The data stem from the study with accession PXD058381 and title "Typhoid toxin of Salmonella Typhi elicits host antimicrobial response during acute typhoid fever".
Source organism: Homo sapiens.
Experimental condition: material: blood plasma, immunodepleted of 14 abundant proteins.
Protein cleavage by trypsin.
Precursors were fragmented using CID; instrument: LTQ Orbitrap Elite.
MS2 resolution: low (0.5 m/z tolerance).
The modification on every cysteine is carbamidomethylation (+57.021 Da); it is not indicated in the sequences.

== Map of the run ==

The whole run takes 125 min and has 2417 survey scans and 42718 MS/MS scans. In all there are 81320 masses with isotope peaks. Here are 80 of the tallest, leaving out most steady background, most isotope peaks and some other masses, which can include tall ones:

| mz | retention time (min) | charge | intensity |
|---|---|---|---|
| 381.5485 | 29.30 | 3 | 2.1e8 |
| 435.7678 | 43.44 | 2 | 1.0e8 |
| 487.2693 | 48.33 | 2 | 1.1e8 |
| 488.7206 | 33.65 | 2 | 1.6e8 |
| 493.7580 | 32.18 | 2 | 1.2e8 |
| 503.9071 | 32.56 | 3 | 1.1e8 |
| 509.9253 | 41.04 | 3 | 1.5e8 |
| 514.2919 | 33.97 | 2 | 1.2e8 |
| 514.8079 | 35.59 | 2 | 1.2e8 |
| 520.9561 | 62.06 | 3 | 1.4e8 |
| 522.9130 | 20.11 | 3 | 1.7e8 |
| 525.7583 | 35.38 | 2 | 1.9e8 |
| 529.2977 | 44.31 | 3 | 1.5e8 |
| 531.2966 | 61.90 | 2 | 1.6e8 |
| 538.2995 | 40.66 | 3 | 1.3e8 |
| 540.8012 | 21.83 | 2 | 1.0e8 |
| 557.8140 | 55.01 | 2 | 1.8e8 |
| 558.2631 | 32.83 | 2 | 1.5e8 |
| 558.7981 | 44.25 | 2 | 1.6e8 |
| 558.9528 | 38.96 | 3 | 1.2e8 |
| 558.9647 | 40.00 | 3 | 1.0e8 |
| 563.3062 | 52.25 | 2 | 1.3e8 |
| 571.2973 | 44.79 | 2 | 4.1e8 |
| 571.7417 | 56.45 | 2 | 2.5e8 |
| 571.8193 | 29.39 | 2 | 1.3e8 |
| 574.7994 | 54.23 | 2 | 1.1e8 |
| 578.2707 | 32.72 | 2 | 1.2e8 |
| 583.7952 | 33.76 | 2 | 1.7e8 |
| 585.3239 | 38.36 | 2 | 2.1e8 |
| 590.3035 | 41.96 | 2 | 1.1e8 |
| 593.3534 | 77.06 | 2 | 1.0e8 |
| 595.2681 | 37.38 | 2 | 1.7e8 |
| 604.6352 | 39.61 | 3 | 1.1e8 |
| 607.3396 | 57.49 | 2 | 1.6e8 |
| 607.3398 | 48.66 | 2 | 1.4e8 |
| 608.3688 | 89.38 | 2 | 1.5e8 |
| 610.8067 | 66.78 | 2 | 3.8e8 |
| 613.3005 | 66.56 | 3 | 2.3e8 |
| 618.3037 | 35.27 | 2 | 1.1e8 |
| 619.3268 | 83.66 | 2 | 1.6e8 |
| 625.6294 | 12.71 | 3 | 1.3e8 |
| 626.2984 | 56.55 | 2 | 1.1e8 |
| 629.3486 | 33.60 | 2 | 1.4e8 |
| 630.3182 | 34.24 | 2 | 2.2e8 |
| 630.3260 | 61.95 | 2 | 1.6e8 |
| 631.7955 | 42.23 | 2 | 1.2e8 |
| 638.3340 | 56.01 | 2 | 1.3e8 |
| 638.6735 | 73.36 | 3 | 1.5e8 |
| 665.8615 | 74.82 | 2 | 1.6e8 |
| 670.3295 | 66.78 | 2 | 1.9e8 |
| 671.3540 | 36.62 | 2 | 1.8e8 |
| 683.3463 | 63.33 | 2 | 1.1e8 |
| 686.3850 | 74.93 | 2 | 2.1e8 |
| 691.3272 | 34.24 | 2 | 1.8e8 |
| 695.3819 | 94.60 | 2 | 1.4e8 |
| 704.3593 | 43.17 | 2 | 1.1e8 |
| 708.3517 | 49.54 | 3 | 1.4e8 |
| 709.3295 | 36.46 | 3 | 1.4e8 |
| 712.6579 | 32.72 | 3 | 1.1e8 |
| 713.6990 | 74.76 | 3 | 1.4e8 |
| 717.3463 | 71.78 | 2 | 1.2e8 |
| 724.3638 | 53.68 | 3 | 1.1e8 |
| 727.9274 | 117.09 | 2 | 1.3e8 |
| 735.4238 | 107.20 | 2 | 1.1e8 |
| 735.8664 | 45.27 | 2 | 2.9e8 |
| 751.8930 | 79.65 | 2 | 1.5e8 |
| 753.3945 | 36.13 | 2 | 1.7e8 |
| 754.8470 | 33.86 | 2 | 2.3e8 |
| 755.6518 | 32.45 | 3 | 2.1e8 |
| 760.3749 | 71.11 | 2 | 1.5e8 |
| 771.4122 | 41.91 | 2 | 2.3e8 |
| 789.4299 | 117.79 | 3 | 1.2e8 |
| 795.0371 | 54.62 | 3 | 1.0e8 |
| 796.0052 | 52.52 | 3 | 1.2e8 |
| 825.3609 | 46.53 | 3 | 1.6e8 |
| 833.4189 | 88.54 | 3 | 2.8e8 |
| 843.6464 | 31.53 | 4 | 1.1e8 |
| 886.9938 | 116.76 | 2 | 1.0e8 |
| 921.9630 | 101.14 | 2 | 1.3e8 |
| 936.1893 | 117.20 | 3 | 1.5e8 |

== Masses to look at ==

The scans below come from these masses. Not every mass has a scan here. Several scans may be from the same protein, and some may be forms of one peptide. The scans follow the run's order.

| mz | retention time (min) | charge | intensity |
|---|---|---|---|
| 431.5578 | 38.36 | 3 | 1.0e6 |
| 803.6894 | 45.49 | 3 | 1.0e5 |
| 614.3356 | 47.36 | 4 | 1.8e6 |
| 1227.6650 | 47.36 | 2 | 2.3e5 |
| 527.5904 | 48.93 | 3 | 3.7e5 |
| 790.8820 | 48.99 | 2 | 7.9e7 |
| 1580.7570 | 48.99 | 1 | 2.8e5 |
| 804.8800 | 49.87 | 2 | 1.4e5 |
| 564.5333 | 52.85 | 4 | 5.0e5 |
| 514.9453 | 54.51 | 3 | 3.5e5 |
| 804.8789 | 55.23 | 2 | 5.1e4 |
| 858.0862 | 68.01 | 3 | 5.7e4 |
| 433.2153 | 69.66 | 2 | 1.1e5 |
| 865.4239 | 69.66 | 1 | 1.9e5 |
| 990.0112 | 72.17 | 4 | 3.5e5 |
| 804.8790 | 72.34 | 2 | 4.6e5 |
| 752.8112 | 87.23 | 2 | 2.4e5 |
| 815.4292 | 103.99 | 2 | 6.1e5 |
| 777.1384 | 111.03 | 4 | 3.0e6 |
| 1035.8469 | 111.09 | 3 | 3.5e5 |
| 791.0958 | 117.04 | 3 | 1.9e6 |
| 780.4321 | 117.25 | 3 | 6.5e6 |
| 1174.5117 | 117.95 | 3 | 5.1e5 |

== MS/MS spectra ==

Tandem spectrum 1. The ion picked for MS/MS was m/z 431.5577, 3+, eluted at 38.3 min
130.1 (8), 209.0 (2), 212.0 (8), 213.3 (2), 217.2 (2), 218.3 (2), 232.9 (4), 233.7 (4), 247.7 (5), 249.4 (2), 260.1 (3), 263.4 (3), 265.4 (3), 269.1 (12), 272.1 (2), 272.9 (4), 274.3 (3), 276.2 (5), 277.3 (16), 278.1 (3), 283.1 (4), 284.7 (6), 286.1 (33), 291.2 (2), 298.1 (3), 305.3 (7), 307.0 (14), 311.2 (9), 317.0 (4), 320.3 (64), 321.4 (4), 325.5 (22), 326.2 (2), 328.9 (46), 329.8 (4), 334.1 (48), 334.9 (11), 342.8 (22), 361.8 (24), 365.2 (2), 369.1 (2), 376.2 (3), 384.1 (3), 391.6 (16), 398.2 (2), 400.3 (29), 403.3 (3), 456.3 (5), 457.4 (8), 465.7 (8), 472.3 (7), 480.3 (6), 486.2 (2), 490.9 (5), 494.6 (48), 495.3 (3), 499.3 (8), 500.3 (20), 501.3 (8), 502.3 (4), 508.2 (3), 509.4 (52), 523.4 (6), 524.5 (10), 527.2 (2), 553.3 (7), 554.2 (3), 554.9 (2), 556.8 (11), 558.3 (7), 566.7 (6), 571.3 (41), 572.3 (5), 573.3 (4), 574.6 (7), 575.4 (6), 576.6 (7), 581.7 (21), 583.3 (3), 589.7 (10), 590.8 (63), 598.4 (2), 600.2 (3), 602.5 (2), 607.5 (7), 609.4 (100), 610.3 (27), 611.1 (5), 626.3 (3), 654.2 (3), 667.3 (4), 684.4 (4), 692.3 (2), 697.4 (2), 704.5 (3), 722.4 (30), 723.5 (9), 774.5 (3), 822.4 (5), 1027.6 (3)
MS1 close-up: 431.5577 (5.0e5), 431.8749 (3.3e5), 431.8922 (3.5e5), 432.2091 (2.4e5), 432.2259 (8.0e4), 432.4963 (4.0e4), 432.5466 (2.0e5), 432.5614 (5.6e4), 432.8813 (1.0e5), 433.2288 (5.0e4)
Fragment assignments: 609.4 y5, 305.3 y5 2+, 722.4 y6, 361.8 y6 2+, 589.7 y10 2+, 500.3 b4, 571.3 b5, 286.1 b5 2+, 684.4 b6, 342.8 b6 2+, 400.3 b7 2+, 523.4 b9 2+, 130.1 y1-NH3, 553.3 b5-H2O, 277.3 b5-H2O 2+, 1027.6 b9-H2O, 501.3 b4 isotope, 554.2 b5-H2O isotope, 572.3 b5 isotope, 610.3 y5 isotope, 723.5 y6 isotope
Interpretation: N[+0.9840]RNNALDFVTK, 50%; else NRN[+0.9840]NALDFVTK, 25%; else NRNN[+0.9840]ALDFVTK, 10%
The doubt is over which residue is modified.

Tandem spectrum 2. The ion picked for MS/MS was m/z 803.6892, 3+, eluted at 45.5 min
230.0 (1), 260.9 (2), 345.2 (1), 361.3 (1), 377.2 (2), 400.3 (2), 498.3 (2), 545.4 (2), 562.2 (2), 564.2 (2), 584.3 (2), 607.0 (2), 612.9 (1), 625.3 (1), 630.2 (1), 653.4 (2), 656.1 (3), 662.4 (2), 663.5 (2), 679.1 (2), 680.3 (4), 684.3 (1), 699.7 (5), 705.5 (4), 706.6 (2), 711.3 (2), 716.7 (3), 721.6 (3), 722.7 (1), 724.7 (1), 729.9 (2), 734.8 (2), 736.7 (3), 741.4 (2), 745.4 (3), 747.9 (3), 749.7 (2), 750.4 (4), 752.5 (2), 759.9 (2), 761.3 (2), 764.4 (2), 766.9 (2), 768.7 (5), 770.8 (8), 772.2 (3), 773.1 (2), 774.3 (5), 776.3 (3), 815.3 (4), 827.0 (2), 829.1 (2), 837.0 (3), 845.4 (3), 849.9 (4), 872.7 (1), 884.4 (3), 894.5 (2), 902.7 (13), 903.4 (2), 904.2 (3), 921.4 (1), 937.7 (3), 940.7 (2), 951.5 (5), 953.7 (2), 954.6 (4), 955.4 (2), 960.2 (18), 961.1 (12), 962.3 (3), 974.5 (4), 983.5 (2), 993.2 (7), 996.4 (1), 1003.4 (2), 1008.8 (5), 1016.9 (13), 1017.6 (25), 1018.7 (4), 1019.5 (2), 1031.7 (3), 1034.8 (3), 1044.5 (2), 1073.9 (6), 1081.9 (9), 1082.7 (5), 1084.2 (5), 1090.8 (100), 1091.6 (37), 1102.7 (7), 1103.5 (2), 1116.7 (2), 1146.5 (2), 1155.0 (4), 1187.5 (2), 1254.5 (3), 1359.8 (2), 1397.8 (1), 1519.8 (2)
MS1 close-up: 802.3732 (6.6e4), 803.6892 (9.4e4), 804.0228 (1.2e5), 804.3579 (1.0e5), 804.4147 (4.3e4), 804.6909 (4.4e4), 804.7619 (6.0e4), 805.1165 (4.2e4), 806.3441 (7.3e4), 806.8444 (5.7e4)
Fragment assignments: 954.6 y8, 656.1 y11 2+, 845.4 y14 2+, 902.7 y15 2+, 1016.9 y17 2+, 1090.8 y18 2+, 377.2 b3, 750.4 y6-H2O, 960.2 y16 2+ or b16 2+, 1081.9 y18-NH3 2+ or y18-H2O 2+, 955.4 y8 isotope
Interpretation: TQFNN[+0.9840]NEYSQDLDAYNTKDK, 40%; else TQFNNN[+0.9840]EYSQDLDAYNTKDK, 30%; else TQFNNNEYSQ[+0.9840]DLDAYNTKDK, 10%; else TQFNNNEYSQDLDAYN[+0.9840]TKDK, 5%
The doubt is over which residue is modified.

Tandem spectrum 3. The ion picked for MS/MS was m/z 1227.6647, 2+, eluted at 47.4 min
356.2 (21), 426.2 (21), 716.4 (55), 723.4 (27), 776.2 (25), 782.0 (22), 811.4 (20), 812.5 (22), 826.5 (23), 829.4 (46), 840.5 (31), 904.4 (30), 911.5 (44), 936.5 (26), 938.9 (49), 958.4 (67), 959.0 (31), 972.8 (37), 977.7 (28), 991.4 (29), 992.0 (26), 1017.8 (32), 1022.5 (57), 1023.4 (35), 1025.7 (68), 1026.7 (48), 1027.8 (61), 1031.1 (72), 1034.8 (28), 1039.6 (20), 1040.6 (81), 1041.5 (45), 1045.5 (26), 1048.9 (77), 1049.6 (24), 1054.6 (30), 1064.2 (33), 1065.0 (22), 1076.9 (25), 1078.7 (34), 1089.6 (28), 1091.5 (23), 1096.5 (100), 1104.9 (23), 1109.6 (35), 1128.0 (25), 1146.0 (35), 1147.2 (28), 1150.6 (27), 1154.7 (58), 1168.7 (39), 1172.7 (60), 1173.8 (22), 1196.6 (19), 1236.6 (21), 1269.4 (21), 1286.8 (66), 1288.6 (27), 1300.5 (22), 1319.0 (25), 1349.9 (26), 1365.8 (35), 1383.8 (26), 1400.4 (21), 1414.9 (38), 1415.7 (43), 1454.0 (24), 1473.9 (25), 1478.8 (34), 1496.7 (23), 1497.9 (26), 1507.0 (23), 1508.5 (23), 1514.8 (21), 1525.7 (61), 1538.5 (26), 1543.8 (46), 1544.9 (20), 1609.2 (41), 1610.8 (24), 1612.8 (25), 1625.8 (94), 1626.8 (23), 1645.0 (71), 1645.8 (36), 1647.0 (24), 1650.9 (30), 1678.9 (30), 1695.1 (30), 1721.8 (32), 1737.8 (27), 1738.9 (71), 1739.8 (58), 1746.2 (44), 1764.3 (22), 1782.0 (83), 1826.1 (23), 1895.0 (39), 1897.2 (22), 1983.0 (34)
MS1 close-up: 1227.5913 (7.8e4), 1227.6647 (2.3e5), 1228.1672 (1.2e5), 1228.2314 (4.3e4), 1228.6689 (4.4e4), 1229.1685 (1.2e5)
Fragment assignments: 716.4 y7, 829.4 y8, 1172.7 y11, 1286.8 y12, 1414.9 y13, 1543.8 y14, 1645.0 y15, 1782.0 y16, 1895.0 y17, 992.0 y18 2+, 1076.9 y20 2+, 911.5 b9, 1040.6 b10, 1168.7 b11, 1383.8 b13, 1496.7 b14, 1625.8 b15, 1738.9 b16, 812.5 y8-NH3, 1054.6 y10-NH3, 1022.5 b10-H2O, 1150.6 b11-H2O, 1478.8 b14-H2O, 1023.4 b10-H2O isotope, 1041.5 b10 isotope, 1173.8 y11 isotope, 1544.9 y14 isotope, 1626.8 b15 isotope, 1645.8 y15 isotope, 1739.8 b16 isotope
Interpretation: SNTVASLHTEKNTLELSNGVIVK, 99%

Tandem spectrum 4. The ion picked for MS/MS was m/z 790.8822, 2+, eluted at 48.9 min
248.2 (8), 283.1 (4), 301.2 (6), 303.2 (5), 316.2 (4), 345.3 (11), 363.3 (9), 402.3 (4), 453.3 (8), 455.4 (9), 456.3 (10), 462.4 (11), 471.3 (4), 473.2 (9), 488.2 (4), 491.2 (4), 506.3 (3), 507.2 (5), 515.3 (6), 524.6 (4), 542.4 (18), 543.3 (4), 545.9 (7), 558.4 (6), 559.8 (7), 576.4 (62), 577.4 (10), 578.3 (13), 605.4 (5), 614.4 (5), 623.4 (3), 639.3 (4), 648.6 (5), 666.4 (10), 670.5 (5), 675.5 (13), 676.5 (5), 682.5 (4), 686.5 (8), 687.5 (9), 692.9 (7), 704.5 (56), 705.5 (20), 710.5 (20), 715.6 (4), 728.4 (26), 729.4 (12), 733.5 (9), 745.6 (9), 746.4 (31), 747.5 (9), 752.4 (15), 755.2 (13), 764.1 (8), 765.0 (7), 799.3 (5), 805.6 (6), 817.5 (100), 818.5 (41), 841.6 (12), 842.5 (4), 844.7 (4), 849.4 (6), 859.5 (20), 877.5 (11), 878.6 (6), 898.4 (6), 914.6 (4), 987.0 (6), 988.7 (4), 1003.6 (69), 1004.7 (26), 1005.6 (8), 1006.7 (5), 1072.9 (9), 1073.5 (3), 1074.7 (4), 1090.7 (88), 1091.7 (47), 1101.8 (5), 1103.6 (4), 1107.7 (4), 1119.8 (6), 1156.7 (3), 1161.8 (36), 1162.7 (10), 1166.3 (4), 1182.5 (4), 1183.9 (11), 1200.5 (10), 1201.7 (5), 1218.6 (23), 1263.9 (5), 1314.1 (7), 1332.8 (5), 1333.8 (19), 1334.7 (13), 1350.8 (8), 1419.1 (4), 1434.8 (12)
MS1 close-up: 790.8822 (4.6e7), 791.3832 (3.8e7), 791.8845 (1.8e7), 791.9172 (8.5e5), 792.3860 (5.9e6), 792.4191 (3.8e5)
Fragment assignments: 248.2 y2, 363.3 y3, 462.4 y4, 576.4 y5, 704.5 y6, 817.5 y7, 1003.6 y8, 1090.7 y9, 545.9 y9 2+, 1161.8 y10, 675.5 y12 2+, 491.2 b6, 578.3 b7, 877.5 b9, 1218.6 b12, 1333.8 b13, 1434.8 b14, 345.3 y3-H2O, 558.4 y5-H2O, 686.5 y6-H2O, 687.5 y6-NH3, 1332.8 y12-NH3, 666.4 y12-H2O 2+, 301.2 b4-H2O, 402.3 b5-H2O, 473.2 b6-H2O, 746.4 b8-H2O, 859.5 b9-H2O, 577.4 y5 isotope, 705.5 y6 isotope, 747.5 b8-H2O isotope, 818.5 y7 isotope, 878.6 b9 isotope, 1004.7 y8 isotope, 1091.7 y9 isotope, 1162.7 y10 isotope, 1334.7 b13 isotope
Interpretation: SGSSTASWIQNVDTK, 99%

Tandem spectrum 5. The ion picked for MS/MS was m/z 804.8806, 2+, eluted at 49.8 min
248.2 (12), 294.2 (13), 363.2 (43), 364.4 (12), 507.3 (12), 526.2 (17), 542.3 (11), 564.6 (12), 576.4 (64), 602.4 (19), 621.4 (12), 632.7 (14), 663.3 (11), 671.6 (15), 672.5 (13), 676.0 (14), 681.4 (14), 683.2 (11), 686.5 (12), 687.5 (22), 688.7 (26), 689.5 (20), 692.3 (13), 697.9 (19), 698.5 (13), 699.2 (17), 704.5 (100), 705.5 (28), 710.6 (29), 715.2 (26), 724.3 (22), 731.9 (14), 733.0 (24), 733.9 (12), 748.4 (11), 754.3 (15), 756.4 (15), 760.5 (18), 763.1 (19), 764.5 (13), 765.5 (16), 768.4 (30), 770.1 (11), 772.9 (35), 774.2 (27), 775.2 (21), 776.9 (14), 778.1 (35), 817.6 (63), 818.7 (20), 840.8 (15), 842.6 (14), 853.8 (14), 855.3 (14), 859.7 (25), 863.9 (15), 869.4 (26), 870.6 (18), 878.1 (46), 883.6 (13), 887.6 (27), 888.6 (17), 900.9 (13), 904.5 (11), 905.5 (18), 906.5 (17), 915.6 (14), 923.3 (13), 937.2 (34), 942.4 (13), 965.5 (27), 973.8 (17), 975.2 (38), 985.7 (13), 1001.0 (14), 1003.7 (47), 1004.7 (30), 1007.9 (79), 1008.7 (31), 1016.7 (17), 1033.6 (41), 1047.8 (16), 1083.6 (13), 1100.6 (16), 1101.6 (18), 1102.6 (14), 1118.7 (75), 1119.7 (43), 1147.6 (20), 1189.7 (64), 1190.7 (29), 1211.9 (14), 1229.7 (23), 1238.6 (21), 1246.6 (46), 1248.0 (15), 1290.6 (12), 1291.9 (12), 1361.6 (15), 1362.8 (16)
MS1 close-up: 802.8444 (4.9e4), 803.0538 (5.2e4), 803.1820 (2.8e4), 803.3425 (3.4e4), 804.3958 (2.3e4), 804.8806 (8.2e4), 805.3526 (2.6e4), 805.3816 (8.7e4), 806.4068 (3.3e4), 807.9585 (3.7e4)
Relative to scan 4, the neutral mass is about 28.00 Da heavier. Recurring here: scan 4's y2, y3, y5, y6, y7 and y8. Moved by the same mass: that scan's b9 to 905.5, b12 to 1246.6, b13 to 1361.6, y9 to 1118.7, y10 to 1189.7.
Fragment assignments: 248.2 y2, 363.2 y3, 576.4 y5, 704.5 y6, 817.6 y7, 1003.7 y8, 1118.7 y9, 1189.7 y10, 733.0 y13 2+, 905.5 b9, 1033.6 b10, 1147.6 b11, 1246.6 b12, 1361.6 b13, 686.5 y6-H2O, 1100.6 y9-H2O, 1101.6 y9-NH3, 887.6 b9-H2O, 1229.7 b12-NH3, 364.4 y3 isotope, 705.5 y6 isotope, 818.7 y7 isotope, 888.6 b9-H2O isotope, 1004.7 y8 isotope, 1102.6 y9-NH3 isotope, 1119.7 y9 isotope, 1190.7 y10 isotope, 1362.8 b13 isotope
Interpretation: SGSSTAS[+27.9949]WIQNVDTK, 90%

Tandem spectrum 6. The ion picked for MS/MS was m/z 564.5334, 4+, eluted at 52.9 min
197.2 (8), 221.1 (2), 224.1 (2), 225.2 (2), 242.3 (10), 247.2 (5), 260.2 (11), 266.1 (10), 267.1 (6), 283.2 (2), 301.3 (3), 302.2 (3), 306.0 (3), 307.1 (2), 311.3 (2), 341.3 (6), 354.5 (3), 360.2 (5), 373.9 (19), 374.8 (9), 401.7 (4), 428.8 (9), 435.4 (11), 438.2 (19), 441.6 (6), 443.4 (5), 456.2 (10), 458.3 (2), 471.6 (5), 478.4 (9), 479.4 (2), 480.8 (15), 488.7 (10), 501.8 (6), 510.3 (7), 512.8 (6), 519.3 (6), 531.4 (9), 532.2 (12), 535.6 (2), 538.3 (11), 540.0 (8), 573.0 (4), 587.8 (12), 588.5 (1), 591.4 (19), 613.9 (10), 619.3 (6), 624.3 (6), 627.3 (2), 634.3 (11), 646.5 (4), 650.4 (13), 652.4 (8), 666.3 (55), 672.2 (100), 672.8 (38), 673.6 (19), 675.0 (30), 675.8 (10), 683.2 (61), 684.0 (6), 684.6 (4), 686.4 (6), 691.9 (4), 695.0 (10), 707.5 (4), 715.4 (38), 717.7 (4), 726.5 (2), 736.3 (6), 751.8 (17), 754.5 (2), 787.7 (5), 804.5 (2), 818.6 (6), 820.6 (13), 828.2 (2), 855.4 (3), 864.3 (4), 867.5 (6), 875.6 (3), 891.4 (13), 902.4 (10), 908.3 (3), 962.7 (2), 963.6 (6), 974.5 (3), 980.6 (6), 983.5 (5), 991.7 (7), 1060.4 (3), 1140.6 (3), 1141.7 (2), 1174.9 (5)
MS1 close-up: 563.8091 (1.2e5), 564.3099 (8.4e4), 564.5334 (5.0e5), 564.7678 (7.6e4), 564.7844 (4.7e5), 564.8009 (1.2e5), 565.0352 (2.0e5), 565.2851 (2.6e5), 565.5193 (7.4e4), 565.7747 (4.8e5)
Fragment assignments: 531.4 y4, 266.1 y4 2+, 373.9 y6 2+, 875.6 y7, 683.2 y11 2+, 751.8 y12 2+, 672.2 y16 3+, 242.3 b2, 591.4 b5, 754.5 b6, 891.4 b7, 666.3 y16-H2O 3+, 225.2 b2-NH3, 301.3 a3
Interpretation: LKSFDYHQFVDETNDKIR, 99%

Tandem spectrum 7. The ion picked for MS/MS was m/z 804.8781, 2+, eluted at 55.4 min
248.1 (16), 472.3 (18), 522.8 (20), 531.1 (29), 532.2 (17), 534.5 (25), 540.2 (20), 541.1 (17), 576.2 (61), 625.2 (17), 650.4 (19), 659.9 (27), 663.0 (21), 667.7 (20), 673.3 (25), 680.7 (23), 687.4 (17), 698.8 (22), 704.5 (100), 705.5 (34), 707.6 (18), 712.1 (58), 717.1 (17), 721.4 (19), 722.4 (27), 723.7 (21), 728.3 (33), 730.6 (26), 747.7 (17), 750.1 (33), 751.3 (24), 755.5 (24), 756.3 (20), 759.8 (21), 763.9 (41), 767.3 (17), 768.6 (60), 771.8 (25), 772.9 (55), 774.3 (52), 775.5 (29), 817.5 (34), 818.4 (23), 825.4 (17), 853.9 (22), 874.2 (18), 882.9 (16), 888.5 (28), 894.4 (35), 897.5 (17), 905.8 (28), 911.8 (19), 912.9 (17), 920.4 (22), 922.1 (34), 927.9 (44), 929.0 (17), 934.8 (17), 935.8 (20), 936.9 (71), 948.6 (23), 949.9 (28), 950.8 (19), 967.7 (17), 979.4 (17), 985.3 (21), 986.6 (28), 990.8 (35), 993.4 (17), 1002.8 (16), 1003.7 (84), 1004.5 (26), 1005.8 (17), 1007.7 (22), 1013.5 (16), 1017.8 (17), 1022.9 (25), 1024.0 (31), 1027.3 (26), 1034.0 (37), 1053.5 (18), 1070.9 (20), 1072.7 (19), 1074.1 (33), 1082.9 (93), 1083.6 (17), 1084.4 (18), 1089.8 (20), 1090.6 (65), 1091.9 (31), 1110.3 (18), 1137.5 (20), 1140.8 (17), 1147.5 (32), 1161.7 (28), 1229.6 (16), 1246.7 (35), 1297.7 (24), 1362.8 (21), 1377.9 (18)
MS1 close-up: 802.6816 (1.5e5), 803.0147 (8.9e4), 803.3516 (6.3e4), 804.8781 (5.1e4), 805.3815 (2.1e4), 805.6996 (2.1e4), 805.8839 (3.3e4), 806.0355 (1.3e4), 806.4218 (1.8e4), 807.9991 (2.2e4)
Same precursor as scan 5, but 6 min later. A modification may sit on another residue here, which would move the fragments between the two sites. Recurring here: that scan's b11, b12, y2, y5, y6, y7 and y8.
Fragment assignments: 248.1 y2, 576.2 y5, 704.5 y6, 817.5 y7, 1003.7 y8, 1090.6 y9, 1161.7 y10, 747.7 y14 2+, 1147.5 b11, 1246.7 b12, 687.4 y6-NH3, 986.6 y8-NH3, 1229.6 b12-NH3, 705.5 y6 isotope, 1004.5 y8 isotope
Interpretation: [+27.9949]-SGSSTASWIQNVDTK, 50%; else S[+27.9949]GSSTASWIQNVDTK, 15%; else SGSS[+27.9949]TASWIQNVDTK, 10%; else SGS[+27.9949]STASWIQNVDTK, 10%
The doubt is over which residue is modified.

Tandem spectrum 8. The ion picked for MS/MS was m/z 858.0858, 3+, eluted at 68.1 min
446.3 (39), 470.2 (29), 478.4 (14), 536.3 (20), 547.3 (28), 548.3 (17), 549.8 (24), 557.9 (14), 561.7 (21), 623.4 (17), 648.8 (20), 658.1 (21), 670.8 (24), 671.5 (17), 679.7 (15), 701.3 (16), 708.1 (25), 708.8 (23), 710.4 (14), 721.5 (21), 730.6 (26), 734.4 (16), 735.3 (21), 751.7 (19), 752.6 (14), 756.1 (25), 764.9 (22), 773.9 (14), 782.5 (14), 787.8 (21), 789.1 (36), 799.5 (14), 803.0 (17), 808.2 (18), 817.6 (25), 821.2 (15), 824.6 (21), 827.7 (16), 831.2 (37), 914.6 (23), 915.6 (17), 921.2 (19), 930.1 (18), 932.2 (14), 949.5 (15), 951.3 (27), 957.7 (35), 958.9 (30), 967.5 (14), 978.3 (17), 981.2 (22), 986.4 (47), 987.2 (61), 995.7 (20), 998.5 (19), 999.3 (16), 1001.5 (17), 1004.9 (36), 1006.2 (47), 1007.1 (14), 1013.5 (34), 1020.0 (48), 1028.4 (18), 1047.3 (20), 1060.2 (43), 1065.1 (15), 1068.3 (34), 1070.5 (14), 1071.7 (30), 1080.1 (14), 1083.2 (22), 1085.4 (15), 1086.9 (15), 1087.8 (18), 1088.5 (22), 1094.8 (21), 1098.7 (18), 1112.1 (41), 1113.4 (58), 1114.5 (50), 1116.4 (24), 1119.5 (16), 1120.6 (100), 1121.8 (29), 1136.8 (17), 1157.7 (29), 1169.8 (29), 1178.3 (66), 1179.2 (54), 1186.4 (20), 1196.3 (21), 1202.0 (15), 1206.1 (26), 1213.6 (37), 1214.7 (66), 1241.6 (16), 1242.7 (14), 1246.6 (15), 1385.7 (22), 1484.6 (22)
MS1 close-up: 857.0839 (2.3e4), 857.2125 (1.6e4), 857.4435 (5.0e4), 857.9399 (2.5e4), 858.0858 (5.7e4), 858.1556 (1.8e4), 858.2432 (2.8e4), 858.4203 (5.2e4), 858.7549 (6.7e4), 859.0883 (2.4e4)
Fragment assignments: 547.3 y5, 710.4 y6, 998.5 y8, 1113.4 y9, 1241.6 y10, 958.9 y17 2+, 957.7 b9, 1157.7 b11, 730.6 b14 2+, 932.2 b17 2+, 1013.5 b18 2+, 1120.6 b20 2+, 1178.3 b21 2+, 1213.6 b22 2+, 446.3 y4 or b4, 1114.5 y9 isotope, 1242.7 y10 isotope
Interpretation: GMTRPLSTLISSSQS[+27.9949]CQYTLDAK, 60%; else GMTRPLSTLISS[+27.9949]SQSCQYTLDAK, 10%; else GMTRPLSTLISSS[+27.9949]QSCQYTLDAK, 10%
The doubt is over which residue is modified.

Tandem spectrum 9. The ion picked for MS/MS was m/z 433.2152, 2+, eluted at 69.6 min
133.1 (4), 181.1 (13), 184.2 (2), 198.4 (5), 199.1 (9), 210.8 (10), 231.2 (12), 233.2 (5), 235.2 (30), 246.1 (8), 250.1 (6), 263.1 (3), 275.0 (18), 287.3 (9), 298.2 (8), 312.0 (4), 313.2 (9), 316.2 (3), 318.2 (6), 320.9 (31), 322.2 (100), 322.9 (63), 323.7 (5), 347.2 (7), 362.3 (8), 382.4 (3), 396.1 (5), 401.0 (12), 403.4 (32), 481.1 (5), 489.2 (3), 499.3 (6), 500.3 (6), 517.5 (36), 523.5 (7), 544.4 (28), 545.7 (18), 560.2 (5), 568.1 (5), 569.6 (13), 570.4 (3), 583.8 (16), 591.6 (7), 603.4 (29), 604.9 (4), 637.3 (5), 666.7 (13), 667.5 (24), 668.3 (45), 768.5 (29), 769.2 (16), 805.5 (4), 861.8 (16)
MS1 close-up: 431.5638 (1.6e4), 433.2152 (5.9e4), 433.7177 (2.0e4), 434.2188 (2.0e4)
Fragment assignments: 322.2 y2, 667.5 y5, 768.5 y6, 199.1 b2, 298.2 b3, 544.4 b5, 181.1 b2-H2O
Interpretation: PTVMDFR, 95%

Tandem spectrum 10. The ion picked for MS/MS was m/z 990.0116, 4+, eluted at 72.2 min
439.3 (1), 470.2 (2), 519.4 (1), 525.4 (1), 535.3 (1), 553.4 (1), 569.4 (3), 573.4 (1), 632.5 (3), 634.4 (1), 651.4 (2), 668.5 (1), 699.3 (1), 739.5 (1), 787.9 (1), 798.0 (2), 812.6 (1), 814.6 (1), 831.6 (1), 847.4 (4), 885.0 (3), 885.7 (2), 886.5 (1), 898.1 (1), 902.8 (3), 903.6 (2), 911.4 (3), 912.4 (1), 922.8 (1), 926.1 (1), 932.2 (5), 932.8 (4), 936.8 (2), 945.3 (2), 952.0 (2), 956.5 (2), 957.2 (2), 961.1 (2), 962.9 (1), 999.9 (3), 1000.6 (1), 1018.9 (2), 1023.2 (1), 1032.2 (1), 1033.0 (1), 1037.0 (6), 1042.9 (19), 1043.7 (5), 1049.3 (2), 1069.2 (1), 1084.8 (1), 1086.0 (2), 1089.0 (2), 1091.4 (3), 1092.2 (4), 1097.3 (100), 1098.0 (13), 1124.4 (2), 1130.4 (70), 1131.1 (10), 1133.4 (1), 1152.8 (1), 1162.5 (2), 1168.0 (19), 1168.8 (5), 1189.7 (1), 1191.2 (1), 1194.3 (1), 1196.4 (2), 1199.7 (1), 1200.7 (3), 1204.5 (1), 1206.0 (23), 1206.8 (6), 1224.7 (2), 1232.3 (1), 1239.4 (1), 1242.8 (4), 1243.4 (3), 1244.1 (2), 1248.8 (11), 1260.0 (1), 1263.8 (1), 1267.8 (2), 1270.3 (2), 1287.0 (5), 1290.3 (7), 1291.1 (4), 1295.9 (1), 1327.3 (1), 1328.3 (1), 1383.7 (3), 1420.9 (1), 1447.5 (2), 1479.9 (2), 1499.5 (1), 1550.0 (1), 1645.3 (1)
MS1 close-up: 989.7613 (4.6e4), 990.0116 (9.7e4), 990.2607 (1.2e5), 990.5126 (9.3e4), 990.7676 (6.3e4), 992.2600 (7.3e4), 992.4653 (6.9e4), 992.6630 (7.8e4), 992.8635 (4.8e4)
Fragment assignments: 632.5 y12 2+, 1089.0 y20 2+, 1383.7 y25 2+, 1042.9 y29 3+, 1097.3 y30 3+, 1130.4 y31 3+, 1206.0 y33 3+, 1248.8 y34 3+, 569.4 b5, 1290.3 b23 2+, 651.4 b6-NH3, 1168.0 y32 3+ or b21-NH3 2+
Interpretation: VNQNLVYESGSLNFSKLEIQSQ[+0.9840]VDSQHVGHSVLTAK, 30%; else VNQNLVYESGSLNFSKLEIQSQVDSQHVGHSVLTAK picked at isotope +1, 20%; else VNQNLVYESGSLN[+0.9840]FSKLEIQSQVDSQHVGHSVLTAK, 15%; else VNQNLVYESGSLNFSKLEIQ[+0.9840]SQVDSQHVGHSVLTAK, 15%

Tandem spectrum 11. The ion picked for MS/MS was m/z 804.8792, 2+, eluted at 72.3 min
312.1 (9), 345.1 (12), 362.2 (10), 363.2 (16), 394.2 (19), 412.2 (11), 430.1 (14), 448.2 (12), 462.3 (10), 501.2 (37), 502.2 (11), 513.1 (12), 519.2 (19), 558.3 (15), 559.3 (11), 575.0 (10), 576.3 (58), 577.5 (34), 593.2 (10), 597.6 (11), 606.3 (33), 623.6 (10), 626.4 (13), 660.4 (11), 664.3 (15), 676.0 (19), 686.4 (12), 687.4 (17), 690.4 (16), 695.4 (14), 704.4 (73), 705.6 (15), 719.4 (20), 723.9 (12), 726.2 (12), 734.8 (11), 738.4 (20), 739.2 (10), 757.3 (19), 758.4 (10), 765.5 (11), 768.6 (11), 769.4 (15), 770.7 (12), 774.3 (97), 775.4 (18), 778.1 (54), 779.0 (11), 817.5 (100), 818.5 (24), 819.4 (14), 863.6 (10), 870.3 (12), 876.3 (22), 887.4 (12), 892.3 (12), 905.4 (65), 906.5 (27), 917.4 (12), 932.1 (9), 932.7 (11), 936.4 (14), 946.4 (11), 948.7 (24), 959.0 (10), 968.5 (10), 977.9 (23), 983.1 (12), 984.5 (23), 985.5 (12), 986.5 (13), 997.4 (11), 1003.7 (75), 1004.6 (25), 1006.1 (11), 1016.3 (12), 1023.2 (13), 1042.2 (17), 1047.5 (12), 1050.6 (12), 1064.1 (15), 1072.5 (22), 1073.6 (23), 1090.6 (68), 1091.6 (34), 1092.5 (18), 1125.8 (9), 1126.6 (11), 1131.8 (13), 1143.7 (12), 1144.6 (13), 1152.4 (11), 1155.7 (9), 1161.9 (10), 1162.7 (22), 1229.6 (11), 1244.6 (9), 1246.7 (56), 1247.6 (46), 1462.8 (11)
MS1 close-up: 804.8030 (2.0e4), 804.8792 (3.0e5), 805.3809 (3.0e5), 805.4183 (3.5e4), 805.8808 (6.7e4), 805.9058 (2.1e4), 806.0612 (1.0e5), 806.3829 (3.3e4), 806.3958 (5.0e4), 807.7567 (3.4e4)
The same precursor as scan 5, but 22 min later. A modification may sit on another residue here, which would move the fragments between the two sites. Shared peaks include scan 5's b9, b12, y3, y5, y6, y7 and y8.
Fragment assignments: 363.2 y3, 462.3 y4, 576.3 y5, 704.4 y6, 817.5 y7, 1003.7 y8, 1090.6 y9, 448.2 b5, 519.2 b6, 606.3 b7, 905.4 b9, 1246.7 b12, 1462.8 b14, 558.3 y5-H2O, 686.4 y6-H2O, 687.4 y6-NH3, 430.1 b5-H2O, 501.2 b6-H2O, 774.3 b8-H2O, 887.4 b9-H2O, 1229.6 b12-NH3, 502.2 b6-H2O isotope, 705.6 y6 isotope, 775.4 b8-H2O isotope, 818.5 y7 isotope, 906.5 b9 isotope, 1004.6 y8 isotope, 1091.6 y9 isotope, 1247.6 b12 isotope
Interpretation: [+27.9949]-SGSSTASWIQNVDTK, 75%

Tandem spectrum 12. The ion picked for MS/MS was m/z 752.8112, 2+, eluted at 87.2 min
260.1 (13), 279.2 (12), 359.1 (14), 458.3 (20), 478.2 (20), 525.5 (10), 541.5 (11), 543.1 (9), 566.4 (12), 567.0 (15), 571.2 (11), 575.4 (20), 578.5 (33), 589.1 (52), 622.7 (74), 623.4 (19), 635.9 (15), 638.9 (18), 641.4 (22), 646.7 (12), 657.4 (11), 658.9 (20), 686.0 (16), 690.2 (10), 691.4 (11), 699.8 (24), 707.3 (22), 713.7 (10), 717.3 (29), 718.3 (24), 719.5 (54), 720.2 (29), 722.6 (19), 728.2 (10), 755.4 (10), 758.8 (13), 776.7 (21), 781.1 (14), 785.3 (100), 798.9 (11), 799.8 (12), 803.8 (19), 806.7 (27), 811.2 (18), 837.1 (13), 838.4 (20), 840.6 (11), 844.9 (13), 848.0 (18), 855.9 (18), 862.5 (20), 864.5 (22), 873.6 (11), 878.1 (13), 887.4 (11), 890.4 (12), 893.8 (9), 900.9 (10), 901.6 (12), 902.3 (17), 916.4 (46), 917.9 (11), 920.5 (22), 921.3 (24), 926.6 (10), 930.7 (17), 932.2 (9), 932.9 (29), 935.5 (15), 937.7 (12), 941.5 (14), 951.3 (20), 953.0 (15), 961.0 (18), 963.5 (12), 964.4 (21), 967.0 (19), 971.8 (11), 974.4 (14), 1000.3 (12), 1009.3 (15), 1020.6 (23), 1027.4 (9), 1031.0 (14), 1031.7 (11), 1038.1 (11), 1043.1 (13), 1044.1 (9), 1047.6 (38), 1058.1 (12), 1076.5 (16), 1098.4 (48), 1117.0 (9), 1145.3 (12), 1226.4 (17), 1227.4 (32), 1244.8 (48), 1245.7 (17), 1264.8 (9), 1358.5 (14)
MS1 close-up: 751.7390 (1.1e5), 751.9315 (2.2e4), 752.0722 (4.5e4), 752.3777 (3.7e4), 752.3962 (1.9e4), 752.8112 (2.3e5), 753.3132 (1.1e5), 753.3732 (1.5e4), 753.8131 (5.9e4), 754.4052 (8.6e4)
Fragment assignments: 478.2 y4, 641.4 y5, 728.2 y6, 785.3 y7, 916.4 y8, 1047.6 y9, 638.9 y11 2+, 458.3 b4, 589.1 b5, 720.2 b6, 1027.4 b9, 1098.4 b10, 1227.4 b11, 1358.5 b12, 260.1 y2-H2O, 571.2 b5-H2O
Interpretation: [+27.9949]-LSNDMMGSYAEMK, 90%

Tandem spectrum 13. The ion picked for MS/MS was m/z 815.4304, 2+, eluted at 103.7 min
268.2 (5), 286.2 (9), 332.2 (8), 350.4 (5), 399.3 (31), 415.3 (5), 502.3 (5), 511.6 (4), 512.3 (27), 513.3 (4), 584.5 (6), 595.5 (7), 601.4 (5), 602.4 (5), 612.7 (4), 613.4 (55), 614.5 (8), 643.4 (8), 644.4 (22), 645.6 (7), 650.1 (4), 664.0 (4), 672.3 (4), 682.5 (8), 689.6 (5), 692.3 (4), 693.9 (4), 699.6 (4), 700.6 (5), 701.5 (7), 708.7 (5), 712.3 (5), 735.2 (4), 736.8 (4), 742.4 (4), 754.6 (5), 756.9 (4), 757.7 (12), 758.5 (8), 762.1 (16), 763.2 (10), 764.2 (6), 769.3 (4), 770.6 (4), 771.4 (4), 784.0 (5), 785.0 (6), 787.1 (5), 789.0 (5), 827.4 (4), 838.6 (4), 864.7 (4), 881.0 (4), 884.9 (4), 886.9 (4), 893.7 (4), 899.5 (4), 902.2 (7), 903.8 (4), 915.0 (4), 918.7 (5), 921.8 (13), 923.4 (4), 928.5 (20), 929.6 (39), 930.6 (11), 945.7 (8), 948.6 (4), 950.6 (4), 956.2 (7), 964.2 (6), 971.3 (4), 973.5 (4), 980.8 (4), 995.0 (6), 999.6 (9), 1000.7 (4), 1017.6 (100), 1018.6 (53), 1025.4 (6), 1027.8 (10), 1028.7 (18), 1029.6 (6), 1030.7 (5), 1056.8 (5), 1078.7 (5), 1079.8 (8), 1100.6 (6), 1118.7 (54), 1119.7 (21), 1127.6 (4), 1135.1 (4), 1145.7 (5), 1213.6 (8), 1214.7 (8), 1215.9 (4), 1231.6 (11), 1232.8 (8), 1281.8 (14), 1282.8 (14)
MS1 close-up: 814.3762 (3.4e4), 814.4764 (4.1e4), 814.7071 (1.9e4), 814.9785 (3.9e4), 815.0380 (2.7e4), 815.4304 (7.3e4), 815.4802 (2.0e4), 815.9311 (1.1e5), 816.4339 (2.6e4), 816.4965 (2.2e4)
Fragment assignments: 1017.6 y9, 1118.7 y10, 1231.6 y11, 286.2 b3, 399.3 b4, 512.3 b5, 613.4 b6, 1100.6 y10-H2O, 1213.6 y11-H2O, 268.2 b3-H2O, 595.5 b6-H2O, 682.5 a7, 513.3 b5 isotope, 614.5 b6 isotope, 1018.6 y9 isotope, 1119.7 y10 isotope, 1232.8 y11 isotope
Interpretation: [+27.9949]-VSALLTPAEQTGTWK, 35%

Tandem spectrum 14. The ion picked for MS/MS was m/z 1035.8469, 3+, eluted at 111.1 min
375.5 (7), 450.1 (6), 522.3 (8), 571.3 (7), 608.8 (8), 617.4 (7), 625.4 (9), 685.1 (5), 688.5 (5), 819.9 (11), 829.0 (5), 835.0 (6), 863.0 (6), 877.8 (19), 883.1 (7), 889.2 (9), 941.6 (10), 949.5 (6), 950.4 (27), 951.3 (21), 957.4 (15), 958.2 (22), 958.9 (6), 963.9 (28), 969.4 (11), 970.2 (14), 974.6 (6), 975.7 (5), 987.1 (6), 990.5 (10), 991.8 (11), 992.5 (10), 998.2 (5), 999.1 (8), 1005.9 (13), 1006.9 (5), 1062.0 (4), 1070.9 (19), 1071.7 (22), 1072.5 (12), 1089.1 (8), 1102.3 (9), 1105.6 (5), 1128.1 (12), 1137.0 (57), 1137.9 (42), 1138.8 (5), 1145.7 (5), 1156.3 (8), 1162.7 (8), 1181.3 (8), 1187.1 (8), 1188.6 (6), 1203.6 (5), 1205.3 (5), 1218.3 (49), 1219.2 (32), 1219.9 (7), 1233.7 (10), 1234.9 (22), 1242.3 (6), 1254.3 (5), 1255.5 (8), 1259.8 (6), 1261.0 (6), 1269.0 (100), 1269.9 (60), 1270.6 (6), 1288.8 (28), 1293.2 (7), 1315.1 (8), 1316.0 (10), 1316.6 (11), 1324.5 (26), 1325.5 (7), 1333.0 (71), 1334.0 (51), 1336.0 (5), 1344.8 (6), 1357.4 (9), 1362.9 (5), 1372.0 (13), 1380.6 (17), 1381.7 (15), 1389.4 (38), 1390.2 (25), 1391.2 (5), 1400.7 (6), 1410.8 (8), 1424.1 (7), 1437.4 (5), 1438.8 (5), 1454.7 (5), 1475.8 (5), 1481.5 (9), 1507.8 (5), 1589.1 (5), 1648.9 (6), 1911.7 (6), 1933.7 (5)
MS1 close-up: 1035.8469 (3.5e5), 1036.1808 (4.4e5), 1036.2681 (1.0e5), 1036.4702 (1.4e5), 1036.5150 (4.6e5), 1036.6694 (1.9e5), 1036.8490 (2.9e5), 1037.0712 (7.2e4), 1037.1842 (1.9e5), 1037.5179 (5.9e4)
Fragment assignments: 625.4 y5, 990.5 y8, 1105.6 y9, 1233.7 y10, 617.4 y10 2+, 819.9 y13 2+, 950.4 y15 2+, 1070.9 y17 2+, 1137.0 y18 2+, 1218.3 y19 2+, 1269.0 y20 2+, 1333.0 y21 2+, 889.2 y21 3+, 1389.4 y22 2+, 969.4 y23 3+, 1102.3 b18 2+, 941.6 y15-H2O 2+, 1188.6 b10-H2O, 1288.8 b21-H2O 2+, 1357.4 b22-H2O 2+, 1005.9 y16-NH3 2+ or y16-H2O 2+, 1380.6 y22-NH3 2+ or y22-H2O 2+
Interpretation: LSQLQTYMIQFDQYIKDSYDLHDLK, 99%

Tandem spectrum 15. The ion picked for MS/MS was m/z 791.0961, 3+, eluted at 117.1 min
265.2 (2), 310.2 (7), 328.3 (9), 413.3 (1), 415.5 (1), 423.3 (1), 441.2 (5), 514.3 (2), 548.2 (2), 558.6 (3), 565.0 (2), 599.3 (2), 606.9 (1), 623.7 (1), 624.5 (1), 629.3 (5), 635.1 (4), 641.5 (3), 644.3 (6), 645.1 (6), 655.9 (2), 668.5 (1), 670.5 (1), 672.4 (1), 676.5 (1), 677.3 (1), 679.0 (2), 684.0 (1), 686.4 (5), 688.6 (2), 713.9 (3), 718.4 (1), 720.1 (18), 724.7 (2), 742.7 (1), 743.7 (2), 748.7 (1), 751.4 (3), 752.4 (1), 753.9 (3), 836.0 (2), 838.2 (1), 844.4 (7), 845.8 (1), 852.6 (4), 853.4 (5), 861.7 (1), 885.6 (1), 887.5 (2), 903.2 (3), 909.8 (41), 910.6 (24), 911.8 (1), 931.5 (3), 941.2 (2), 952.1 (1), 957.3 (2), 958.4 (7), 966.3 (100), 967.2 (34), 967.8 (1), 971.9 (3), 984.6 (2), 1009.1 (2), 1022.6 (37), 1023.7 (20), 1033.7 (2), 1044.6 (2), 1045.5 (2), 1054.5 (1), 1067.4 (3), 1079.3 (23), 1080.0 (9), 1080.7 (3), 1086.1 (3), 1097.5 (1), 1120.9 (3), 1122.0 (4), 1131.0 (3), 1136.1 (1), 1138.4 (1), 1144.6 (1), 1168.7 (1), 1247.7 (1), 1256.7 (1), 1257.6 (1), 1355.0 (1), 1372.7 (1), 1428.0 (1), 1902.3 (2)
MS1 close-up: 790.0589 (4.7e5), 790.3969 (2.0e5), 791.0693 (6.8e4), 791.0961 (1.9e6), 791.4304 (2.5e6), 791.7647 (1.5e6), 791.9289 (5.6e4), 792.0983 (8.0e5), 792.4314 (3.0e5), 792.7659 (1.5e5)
Fragment assignments: 599.3 y5, 686.4 y6, 844.4 y8, 931.5 y9, 558.6 y11 2+, 852.6 y15 2+, 909.8 y16 2+, 966.3 y17 2+, 1022.6 y18 2+, 1079.3 y19 2+, 720.1 y19 3+, 328.3 b3, 441.2 b4, 310.2 b3-H2O
Interpretation: ITLIINW[+31.9898]LQEALSSASLAHMK, 85%

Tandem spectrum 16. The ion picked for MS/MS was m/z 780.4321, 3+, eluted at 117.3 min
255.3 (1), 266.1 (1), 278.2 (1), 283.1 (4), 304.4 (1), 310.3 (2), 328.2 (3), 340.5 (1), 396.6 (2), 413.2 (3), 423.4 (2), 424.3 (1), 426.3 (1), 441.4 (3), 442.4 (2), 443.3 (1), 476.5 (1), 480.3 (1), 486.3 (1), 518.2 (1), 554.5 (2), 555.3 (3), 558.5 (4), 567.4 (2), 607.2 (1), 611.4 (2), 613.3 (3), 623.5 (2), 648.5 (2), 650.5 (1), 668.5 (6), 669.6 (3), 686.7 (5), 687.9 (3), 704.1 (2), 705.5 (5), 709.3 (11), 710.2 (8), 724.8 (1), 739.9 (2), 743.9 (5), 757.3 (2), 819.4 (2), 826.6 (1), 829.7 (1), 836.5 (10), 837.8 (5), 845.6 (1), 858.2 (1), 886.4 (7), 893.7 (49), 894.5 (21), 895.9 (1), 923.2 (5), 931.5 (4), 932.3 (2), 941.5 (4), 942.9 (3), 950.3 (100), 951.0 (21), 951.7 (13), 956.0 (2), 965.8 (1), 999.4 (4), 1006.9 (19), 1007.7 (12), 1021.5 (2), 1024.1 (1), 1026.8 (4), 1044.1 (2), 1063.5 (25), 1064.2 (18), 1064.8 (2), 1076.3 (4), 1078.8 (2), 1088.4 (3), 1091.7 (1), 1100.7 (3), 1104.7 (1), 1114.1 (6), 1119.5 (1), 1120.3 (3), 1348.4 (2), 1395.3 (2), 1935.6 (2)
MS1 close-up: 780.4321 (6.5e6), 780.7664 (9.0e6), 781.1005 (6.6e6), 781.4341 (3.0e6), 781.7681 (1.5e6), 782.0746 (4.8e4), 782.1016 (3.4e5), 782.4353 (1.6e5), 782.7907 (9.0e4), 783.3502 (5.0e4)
Against scan 15, the neutral mass is about 31.99 Da lighter. Recurring here: that scan's b3, b4, y9 and y11 2+. Moved by the same mass, divided by the ion's charge: that scan's y16 2+ to 893.7, y17 2+ to 950.3, y18 2+ to 1006.9, y19 2+ to 1063.5, y19 3+ to 709.3.
Fragment assignments: 931.5 y9, 558.5 y11 2+, 893.7 y16 2+, 950.3 y17 2+, 1006.9 y18 2+, 1063.5 y19 2+, 709.3 y19 3+, 328.2 b3, 441.4 b4, 648.5 b11 2+, 423.4 b4-H2O, 1078.8 b9-NH3, 836.5 y15 2+ or b7-H2O
Interpretation: ITLIINWLQEALSSASLAHMK, 99%

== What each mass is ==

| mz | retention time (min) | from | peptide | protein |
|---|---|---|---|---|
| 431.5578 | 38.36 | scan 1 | N[+0.9840]RNNALDFVTK (site uncertain) | APOB |
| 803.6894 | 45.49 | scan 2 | TQFNN[+0.9840]NEYSQDLDAYNTKDK (site uncertain) | APOB |
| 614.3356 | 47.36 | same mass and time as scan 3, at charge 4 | SNTVASLHTEKNTLELSNGVIVK | APOB |
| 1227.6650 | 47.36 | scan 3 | SNTVASLHTEKNTLELSNGVIVK | APOB |
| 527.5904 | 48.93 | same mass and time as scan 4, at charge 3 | SGSSTASWIQNVDTK | APOB |
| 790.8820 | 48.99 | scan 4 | SGSSTASWIQNVDTK | APOB |
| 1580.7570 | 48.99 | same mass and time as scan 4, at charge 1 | SGSSTASWIQNVDTK | APOB |
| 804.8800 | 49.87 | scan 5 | SGSSTAS[+27.9949]WIQNVDTK | APOB |
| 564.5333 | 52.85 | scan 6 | LKSFDYHQFVDETNDKIR | APOB |
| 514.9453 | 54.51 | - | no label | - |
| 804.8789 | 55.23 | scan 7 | [+27.9949]-SGSSTASWIQNVDTK (site uncertain) | APOB |
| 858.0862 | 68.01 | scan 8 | GMTRPLSTLISSSQS[+27.9949]CQYTLDAK (site uncertain) | APOB |
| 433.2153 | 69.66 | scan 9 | PTVMDFR | APOB |
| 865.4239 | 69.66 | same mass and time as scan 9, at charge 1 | PTVMDFR | APOB |
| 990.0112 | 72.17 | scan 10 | VNQNLVYESGSLNFSKLEIQSQ[+0.9840]VDSQHVGHSVLTAK (only a guess) | APOB, if the peptide is right |
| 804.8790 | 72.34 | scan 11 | [+27.9949]-SGSSTASWIQNVDTK (uncertain) | APOB, if the peptide is right |
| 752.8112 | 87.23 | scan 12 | [+27.9949]-LSNDMMGSYAEMK | APOB |
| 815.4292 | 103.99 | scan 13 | [+27.9949]-VSALLTPAEQTGTWK (only a guess) | APOB, if the peptide is right |
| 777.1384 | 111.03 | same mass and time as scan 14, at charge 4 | LSQLQTYMIQFDQYIKDSYDLHDLK | APOB |
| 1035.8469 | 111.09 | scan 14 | LSQLQTYMIQFDQYIKDSYDLHDLK | APOB |
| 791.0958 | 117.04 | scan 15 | ITLIINW[+31.9898]LQEALSSASLAHMK | APOB |
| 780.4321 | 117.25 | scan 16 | ITLIINWLQEALSSASLAHMK | APOB |
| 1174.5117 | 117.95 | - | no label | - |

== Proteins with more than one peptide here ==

- Scans 1, 2, 3, 4, 5, 6, 7, 8, 9, 12, 14, 15 and 16: 10 peptides of Apolipoprotein B-100 (APOB, P04114). These scans cover residues 230-252, 625-631, 1738-1750, 1985-2004, 2171-2195, 2241-2255, 2427-2444, 2489-2509, 2854-2876 and 3211-3221 of its 4563 residues. Scans 10, 11 and 13 may belong here too.